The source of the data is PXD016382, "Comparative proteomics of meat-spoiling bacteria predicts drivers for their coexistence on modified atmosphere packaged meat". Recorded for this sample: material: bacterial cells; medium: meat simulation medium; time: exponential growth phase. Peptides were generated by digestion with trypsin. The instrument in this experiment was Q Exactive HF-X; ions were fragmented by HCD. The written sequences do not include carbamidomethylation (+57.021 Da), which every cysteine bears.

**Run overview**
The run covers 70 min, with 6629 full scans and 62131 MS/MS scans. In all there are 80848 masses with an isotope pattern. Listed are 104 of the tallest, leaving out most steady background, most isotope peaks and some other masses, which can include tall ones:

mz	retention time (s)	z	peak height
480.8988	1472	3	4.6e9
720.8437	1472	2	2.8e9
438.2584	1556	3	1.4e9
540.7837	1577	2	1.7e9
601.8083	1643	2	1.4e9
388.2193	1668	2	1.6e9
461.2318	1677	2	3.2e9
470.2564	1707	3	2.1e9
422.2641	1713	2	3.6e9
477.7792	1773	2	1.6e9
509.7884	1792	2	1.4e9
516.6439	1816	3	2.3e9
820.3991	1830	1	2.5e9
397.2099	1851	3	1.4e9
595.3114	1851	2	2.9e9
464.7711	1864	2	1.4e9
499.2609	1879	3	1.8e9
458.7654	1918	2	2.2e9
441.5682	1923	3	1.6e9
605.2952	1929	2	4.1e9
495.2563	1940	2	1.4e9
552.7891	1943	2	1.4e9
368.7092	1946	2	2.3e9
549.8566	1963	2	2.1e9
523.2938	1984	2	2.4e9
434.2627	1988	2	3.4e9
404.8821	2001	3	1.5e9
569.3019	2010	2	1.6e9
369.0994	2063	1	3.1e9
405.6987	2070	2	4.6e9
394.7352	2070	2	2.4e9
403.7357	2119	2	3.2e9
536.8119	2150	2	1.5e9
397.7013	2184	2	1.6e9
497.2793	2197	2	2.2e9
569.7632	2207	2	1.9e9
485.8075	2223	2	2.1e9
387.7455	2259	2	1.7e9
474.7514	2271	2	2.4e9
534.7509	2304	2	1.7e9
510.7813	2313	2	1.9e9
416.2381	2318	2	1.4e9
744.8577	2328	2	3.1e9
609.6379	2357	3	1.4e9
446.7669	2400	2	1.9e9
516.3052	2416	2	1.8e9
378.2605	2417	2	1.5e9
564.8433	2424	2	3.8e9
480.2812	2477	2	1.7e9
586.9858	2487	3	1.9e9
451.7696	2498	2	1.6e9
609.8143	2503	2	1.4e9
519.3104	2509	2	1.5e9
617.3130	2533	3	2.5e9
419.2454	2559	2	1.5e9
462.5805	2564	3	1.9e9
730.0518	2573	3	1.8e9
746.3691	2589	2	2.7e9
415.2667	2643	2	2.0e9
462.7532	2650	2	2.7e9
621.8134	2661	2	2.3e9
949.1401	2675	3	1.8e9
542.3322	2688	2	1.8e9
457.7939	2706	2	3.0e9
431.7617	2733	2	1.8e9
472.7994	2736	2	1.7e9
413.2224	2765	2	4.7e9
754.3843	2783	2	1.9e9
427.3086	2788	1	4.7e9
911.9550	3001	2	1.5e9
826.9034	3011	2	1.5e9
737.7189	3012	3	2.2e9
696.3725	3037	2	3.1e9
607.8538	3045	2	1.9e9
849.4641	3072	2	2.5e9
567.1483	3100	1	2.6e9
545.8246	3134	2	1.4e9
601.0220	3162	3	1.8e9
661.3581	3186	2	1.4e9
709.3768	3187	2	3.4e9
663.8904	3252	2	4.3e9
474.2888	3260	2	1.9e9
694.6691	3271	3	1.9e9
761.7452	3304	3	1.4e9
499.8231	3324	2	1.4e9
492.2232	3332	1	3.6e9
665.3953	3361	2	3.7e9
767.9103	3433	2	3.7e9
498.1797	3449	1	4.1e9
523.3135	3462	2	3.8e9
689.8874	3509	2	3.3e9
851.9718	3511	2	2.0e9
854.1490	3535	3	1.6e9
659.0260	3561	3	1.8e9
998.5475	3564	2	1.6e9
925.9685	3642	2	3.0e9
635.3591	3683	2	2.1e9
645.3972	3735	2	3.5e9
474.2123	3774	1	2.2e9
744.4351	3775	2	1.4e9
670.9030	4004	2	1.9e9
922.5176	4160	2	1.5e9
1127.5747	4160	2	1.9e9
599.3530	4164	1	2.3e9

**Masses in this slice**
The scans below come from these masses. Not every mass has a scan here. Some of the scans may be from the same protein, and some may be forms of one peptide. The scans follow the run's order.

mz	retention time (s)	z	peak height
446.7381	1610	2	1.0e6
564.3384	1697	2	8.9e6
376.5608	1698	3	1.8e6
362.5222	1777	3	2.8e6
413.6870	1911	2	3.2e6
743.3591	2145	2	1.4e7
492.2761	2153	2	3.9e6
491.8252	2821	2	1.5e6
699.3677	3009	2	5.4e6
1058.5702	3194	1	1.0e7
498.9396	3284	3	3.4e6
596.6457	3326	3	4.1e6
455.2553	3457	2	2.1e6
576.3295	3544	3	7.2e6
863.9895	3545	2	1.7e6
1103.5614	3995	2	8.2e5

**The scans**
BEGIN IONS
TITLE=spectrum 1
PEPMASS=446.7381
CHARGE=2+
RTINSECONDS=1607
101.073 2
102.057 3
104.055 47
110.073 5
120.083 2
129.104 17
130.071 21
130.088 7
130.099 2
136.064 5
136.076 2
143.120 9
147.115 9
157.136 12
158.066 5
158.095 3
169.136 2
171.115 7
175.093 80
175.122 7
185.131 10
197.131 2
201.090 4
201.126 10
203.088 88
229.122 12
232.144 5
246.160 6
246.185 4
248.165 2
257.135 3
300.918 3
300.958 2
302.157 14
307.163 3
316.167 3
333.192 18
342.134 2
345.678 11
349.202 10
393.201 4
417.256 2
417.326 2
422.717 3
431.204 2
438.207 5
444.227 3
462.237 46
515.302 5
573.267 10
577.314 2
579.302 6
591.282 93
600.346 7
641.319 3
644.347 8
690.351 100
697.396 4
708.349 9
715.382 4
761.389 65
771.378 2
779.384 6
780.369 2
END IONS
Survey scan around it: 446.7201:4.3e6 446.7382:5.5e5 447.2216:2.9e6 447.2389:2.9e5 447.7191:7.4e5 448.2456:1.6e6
Assignments:
ion	m/z
Imm-M	104.055
a2	157.136
b2	185.131
y1	175.122
y5	579.302
y7	779.384
y1-NH3	158.095
Candidates, best first:
- LAESVAM(+15.99)R, probable
Source protein: YdcF family protein (RAK27_09555, A0AAW9JWC0)

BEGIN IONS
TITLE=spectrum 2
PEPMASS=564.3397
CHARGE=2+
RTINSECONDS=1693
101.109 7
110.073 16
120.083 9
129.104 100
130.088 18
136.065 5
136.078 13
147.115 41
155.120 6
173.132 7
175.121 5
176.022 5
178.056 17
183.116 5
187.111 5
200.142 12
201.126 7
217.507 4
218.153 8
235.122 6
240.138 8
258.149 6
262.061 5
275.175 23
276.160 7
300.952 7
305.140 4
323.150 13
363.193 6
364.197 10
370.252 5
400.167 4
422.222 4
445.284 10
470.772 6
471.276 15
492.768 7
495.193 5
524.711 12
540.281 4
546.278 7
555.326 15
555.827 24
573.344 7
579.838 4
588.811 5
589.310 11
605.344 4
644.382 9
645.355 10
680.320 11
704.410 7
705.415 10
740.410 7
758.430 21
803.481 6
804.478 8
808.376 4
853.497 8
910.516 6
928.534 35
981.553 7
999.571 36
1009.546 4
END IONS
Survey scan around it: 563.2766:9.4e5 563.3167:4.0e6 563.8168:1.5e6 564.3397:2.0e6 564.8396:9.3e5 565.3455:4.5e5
Assignments:
ion	m/z
y1-H2O	129.104
y1	147.115
y11	999.571
y10	928.534
precursor-NH3++	555.827
y3	275.175
y8	758.430
y1-NH3	130.088
b6	555.326
b2	200.142
y5	445.284
y7	644.382
b9	853.497
b3-NH3	240.138
y2	218.153
b11	981.553
b8	740.410
y2-NH3	201.126
a1	101.109
y6	573.344
y3-NH3	258.149
b10	910.516
b2-NH3	183.116
b4	370.252
Candidates, best first:
- KAGLNAQGIGAK, confident
Source protein: YdcF family protein (RAK27_09555, A0AAW9JWC0)

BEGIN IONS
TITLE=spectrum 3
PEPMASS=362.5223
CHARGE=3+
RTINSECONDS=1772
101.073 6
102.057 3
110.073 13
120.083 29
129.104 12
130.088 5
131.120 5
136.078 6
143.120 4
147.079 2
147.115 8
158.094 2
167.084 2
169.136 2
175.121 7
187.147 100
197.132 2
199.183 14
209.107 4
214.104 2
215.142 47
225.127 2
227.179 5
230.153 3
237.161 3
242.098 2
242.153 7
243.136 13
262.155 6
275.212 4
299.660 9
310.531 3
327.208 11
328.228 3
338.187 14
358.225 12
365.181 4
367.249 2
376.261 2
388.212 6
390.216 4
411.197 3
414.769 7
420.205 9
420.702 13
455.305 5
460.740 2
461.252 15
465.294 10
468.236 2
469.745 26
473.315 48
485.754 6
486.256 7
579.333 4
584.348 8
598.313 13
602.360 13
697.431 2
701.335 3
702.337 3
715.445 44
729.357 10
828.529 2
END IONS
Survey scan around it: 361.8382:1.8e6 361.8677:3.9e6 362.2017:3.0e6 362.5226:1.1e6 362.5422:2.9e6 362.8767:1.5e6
Assignments:
ion	m/z
Imm-F	120.083
y7++	469.745
y1	175.121
Imm-Y	136.078
y2	262.155
y6++	388.212
y7-H2O++	460.740
y1-NH3	158.094
Candidates, best first:
- FYRVEESR, probable
Source protein: histidine kinase (RAK27_15075, A0AAW9JXG8)

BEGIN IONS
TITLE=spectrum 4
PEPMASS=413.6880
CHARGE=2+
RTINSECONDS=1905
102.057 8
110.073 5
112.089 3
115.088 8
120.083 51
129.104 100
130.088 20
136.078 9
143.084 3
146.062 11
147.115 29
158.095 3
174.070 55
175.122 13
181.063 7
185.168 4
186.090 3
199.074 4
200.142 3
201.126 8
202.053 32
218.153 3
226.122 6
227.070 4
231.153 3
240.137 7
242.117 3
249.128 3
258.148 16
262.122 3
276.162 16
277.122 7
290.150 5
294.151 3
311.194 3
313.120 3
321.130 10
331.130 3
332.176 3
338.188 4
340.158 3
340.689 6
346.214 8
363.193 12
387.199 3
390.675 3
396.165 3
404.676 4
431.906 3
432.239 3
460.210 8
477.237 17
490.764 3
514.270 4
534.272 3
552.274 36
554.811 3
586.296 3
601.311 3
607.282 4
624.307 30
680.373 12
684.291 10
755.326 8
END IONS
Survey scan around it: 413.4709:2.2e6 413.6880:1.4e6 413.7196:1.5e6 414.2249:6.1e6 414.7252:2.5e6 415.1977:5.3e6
Assignments: -
Candidates, best first: no confident match

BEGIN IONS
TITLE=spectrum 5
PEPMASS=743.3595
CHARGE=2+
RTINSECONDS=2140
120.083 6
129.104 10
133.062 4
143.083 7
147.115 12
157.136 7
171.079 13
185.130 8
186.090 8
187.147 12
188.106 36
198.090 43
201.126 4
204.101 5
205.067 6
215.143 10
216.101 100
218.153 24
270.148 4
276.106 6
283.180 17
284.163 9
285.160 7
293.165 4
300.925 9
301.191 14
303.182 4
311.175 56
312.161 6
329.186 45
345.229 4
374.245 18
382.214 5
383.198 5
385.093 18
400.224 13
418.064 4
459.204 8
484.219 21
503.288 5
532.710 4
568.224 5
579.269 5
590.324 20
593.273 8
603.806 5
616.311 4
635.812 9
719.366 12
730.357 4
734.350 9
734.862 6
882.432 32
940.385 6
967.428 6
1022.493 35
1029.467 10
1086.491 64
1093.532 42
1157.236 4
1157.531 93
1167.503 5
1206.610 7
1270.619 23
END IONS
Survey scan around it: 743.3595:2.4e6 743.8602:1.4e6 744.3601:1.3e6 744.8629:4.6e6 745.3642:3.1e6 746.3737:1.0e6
Assignments: -
Candidates, best first: unidentified

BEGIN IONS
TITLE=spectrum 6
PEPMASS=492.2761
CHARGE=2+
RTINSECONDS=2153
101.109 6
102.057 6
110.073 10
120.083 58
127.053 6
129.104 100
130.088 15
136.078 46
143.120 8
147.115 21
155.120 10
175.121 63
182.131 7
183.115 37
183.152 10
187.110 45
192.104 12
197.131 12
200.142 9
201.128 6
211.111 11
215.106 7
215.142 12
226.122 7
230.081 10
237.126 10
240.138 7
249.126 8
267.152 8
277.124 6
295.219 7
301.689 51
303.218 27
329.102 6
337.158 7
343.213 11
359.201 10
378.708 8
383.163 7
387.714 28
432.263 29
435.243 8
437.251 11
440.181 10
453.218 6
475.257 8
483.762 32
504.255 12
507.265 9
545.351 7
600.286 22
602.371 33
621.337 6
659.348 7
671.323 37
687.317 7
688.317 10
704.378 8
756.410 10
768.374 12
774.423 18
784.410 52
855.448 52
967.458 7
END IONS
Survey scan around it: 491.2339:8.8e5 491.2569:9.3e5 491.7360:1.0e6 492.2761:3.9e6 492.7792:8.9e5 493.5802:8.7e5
Assignments:
ion	m/z
y1	175.121
Imm-F	120.083
y6	784.410
y7	855.448
Imm-Y	136.078
b2-NH3	183.115
y5	671.323
precursor-NH3++	483.762
y4	600.286
b2	200.142
b2-H2O	182.131
b3-H2O	295.219
y3	453.218
a1	101.109
Candidates, best first:
- KALAFYDR, confident
Source protein: YdcF family protein (RAK27_09555, A0AAW9JWC0)

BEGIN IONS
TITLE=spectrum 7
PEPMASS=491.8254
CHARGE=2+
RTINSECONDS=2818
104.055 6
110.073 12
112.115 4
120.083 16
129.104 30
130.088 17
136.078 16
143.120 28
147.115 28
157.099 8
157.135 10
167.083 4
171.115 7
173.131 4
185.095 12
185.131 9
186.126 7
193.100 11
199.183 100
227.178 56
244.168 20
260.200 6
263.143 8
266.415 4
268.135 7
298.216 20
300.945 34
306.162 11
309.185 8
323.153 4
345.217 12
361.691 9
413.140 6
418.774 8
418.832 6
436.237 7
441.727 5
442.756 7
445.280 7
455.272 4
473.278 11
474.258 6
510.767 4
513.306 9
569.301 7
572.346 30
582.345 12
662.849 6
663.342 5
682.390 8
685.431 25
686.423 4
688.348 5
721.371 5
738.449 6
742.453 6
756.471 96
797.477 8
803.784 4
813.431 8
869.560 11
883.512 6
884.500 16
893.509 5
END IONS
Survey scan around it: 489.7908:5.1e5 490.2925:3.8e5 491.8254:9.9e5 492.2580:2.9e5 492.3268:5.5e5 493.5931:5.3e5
Assignments:
ion	m/z
a2	199.183
y7	756.471
b2	227.178
y1-H2O	129.104
y5	572.346
y1	147.115
y6	685.431
b3	298.216
y2	244.168
y1-NH3	130.088
y3	345.217
y4	473.278
y8	869.560
int LA-CO	157.135
int LA	185.131
y4-H2O	455.272
Candidates, best first:
- LLALVQTPK, confident
Source protein: Putative carnobacteriocin-BM1 immunity protein (P38581)

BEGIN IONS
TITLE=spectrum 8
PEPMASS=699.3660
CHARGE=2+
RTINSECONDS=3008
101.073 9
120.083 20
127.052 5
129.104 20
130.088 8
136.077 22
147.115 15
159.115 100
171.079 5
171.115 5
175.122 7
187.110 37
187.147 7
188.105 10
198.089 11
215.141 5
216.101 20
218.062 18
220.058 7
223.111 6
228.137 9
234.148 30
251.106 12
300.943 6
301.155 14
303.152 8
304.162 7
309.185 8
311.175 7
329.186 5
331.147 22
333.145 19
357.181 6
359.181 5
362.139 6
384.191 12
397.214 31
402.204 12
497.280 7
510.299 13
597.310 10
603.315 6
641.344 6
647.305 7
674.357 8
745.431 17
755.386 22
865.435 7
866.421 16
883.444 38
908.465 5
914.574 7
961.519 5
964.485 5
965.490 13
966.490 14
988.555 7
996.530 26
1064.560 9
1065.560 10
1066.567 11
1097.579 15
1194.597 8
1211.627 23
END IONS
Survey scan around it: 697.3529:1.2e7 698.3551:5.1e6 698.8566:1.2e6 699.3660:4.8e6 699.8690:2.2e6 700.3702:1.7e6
Assignments:
ion	m/z
a2	159.115
y7	883.444
b2	187.110
y3	397.214
y2	234.148
y8	996.530
y10	1211.627
Imm-Y	136.077
y6	755.386
int NT	216.101
y1-H2O	129.104
y7-NH3	866.421
y1	147.115
y9	1097.579
b3	301.155
y4	510.299
b4	402.204
b4-H2O	384.191
int YS	251.106
int NT-H2O	198.089
int NT-CO	188.105
y10-H2O++	597.310
Imm-Q	101.073
y1-NH3	130.088
y10-NH3	1194.597
y7-H2O	865.435
int TL-CO	187.147
b5-H2O	497.280
int NTL-H2O	311.175
y5	641.344
int YS-CO	223.111
int TL	215.141
int NML	359.181
int NTL	329.186
Candidates, best first:
- SVNTLQNMLYSK, confident
Source protein: YdcF family protein (RAK27_09555, A0AAW9JWC0)

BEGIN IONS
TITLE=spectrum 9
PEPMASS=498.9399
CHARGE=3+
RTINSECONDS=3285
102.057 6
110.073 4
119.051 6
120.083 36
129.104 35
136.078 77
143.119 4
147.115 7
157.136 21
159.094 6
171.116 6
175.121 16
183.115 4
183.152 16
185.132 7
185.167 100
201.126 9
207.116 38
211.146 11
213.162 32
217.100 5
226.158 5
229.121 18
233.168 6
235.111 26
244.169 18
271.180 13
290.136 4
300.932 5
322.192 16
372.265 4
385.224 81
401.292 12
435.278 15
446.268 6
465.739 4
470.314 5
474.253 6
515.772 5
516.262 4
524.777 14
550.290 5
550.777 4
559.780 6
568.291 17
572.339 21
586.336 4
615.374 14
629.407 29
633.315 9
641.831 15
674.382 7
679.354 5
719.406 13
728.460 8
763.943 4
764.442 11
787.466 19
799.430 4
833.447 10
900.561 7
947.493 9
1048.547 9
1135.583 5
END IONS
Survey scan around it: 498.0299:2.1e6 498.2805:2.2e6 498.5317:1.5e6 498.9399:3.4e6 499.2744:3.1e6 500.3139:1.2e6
Assignments:
ion	m/z
a2	185.167
Imm-F	120.083
b2	213.162
y4	572.339
y9++	568.291
y2	322.192
y1	175.121
y3	435.278
y10++	641.831
y8++	524.777
y5	719.406
y6	833.447
y7	947.493
y8	1048.547
y10-NH3++	633.315
y7++	474.253
y9-NH3++	559.780
y9	1135.583
y8-H2O++	515.772
y7-NH3++	465.739
y8-NH3++	516.262
Imm-H	110.073
Candidates, best first:
- VIFSTNNFHLFR, confident
Source protein: YdcF family protein (RAK27_09555, A0AAW9JWC0)

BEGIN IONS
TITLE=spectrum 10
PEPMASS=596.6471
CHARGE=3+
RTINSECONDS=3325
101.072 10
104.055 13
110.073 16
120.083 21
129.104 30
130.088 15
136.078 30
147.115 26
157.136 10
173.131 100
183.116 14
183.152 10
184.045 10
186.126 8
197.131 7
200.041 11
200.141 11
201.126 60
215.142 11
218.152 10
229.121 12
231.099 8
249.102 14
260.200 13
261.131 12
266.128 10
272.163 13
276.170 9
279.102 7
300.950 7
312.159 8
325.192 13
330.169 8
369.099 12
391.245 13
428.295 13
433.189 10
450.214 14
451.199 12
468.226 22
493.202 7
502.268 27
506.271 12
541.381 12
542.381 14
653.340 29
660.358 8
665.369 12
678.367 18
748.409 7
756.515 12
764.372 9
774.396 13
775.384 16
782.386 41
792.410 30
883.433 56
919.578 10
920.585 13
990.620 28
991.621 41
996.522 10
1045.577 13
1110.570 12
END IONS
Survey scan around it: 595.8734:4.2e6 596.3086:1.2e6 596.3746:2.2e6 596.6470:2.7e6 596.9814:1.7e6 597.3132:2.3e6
Assignments:
ion	m/z
y7	883.433
y6	782.386
y1-H2O	129.104
b7	792.410
y5	653.340
y1	147.115
b4	468.226
Imm-F	120.083
b6	678.367
Imm-H	110.073
b7-NH3	775.384
y1-NH3	130.088
b4-H2O	450.214
b2-NH3	249.102
y2	260.200
b7-H2O	774.396
int PLN	325.192
Imm-M	104.055
y3	391.245
b4-NH3	451.199
y4	506.271
y9	1110.570
int LT	215.142
b2	266.128
y8	996.522
a1	101.072
y6-H2O	764.372
int TE	231.099
b6-H2O	660.358
int LT-H2O	197.131
int TEFD	493.202
Candidates, best first:
- QHTTPLNLTEFDMLK, confident
Source protein: histidine kinase (RAK27_15075, A0AAW9JXG8)

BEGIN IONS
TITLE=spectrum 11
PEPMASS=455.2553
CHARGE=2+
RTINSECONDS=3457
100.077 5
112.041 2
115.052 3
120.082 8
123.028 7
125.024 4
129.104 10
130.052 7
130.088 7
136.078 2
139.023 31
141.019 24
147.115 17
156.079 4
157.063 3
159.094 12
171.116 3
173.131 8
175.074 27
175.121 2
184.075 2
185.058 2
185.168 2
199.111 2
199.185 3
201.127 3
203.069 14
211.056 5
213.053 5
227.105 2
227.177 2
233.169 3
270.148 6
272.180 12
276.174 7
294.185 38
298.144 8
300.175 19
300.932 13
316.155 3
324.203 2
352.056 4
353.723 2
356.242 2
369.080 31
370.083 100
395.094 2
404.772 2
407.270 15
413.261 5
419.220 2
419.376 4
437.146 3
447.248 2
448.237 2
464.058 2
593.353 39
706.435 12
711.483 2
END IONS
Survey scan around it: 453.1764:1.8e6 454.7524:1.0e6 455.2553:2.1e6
Assignments:
ion	m/z
y4	593.353
y2	294.185
a2	175.074
y1	147.115
y3	407.270
b2	203.069
y5	706.435
Imm-W	159.094
y1-H2O	129.104
b3-H2O	298.144
Imm-F	120.082
y2-H2O	276.174
y1-NH3	130.088
int IWI	413.261
b3	316.155
y5++	353.723
b2-H2O	185.058
int WIF	447.248
Candidates, best first:
- DSIWIFK as its M+1 isotope, confident
Source protein: histidine kinase (RAK27_15075, A0AAW9JXG8)

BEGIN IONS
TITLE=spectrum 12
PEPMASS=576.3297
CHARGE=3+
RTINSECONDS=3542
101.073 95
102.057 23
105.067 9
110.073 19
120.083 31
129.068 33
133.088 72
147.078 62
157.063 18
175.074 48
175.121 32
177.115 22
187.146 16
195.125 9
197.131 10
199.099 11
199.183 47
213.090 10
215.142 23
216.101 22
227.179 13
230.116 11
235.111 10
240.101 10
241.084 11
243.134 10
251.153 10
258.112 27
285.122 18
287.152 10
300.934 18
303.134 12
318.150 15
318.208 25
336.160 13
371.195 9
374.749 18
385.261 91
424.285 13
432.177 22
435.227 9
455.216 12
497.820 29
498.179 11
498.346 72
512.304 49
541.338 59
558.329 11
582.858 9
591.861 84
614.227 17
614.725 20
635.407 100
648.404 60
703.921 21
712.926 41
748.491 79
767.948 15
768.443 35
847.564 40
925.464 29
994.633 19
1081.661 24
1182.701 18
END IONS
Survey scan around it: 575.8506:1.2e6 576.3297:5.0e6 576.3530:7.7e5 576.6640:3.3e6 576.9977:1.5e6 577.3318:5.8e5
Assignments:
ion	m/z
y5	635.407
Imm-Q	101.073
y3	385.261
y10++	591.861
y6	748.491
y4	498.346
a2	147.078
y11++	648.404
y9++	541.338
b2	175.074
y12++	712.926
y7	847.564
y13-NH3++	768.443
y1	175.121
Imm-F	120.083
y8++	497.820
int QE	258.112
y5++	318.208
y9	1081.661
int LT	215.142
Imm-E	102.057
b4	432.177
int SQ	216.101
y12-H2O++	703.921
Imm-H	110.073
y8	994.633
y6++	374.749
b3-H2O	285.122
b2-H2O	157.063
int LT-CO	187.146
y13-H2O++	767.948
int TSF-H2O	318.150
int TSF	336.160
y7++	424.285
b3	303.134
int QE-CO	230.116
int QE-H2O	240.101
int SF	235.111
int LH	251.153
int LT-H2O	197.131
int TSFV	435.227
y10-H2O++	582.858
int QEL	371.195
Candidates, best first:
- SSQELTSFVLHLPIR, confident
Source protein: histidine kinase (RAK27_15075, A0AAW9JXG8)

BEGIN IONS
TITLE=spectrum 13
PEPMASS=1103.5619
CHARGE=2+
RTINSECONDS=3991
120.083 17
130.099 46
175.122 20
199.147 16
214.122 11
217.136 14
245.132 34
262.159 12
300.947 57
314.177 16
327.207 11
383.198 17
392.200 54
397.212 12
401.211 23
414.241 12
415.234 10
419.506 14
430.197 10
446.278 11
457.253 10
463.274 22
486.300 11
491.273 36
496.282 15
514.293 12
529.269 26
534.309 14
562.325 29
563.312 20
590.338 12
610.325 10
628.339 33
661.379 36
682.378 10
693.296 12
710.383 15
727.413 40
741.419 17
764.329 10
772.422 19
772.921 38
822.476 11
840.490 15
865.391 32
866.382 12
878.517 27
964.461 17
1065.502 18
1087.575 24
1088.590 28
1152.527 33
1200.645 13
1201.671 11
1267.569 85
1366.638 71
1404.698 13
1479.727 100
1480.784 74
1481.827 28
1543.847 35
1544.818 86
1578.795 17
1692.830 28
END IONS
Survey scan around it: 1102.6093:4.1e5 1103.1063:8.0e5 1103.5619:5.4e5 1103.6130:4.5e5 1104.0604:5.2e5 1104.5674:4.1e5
Assignments:
ion	m/z
y13	1479.727
y11	1267.569
y12	1366.638
b7	727.413
b6	628.339
y10	1152.527
y7	865.391
y15	1692.830
b4	401.211
y1	175.122
y9	1065.502
b4-H2O	383.198
y8	964.461
y14	1578.795
b2	199.147
b3	314.177
b8	840.490
b7-NH3	710.383
b5-H2O	496.282
y5	693.296
b5	514.293
int SINV	414.241
b8-H2O	822.476
a5	486.300
int INV	327.207
y6	764.329
b6-H2O	610.325
int DSIN	430.197
Candidates, best first:
- VVDSINVLVDSTVTAMEEER, confident
Source protein: histidine kinase (RAK27_15075, A0AAW9JXG8)

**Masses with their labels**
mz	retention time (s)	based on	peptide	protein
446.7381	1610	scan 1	LAESVAM(+15.99)R	YdcF family protein (A0AAW9JWC0)
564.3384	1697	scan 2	KAGLNAQGIGAK	YdcF family protein (A0AAW9JWC0)
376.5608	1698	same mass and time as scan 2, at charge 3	KAGLNAQGIGAK	YdcF family protein (A0AAW9JWC0)
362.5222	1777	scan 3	FYRVEESR	histidine kinase (A0AAW9JXG8)
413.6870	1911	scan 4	unlabelled	-
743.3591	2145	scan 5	unlabelled	-
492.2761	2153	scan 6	KALAFYDR	YdcF family protein (A0AAW9JWC0)
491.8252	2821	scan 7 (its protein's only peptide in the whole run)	LLALVQTPK	Putative carnobacteriocin-BM1 immunity protein (P38581) (rests on one peptide)
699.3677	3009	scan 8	SVNTLQNMLYSK	YdcF family protein (A0AAW9JWC0)
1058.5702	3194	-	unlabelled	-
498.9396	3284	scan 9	VIFSTNNFHLFR	YdcF family protein (A0AAW9JWC0)
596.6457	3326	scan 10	QHTTPLNLTEFDMLK	histidine kinase (A0AAW9JXG8)
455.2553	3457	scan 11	DSIWIFK as its M+1 isotope	histidine kinase (A0AAW9JXG8)
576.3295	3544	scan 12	SSQELTSFVLHLPIR	histidine kinase (A0AAW9JXG8)
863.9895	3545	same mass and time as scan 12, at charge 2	SSQELTSFVLHLPIR	histidine kinase (A0AAW9JXG8)
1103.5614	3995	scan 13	VVDSINVLVDSTVTAMEEER	histidine kinase (A0AAW9JXG8)

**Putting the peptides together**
- Scans 1, 2, 6, 8 and 9: 5 peptides of YdcF family protein (RAK27_09555, A0AAW9JWC0). These scans cover residues 189-196, 218-225, 244-255, 269-280 and 287-298 of its 347 residues.
- Scans 3, 10, 11, 12 and 13: 5 peptides of histidine kinase (RAK27_15075, A0AAW9JXG8). These scans cover residues 45-51, 123-142, 213-227, 320-327 and 356-370 of its 377 residues.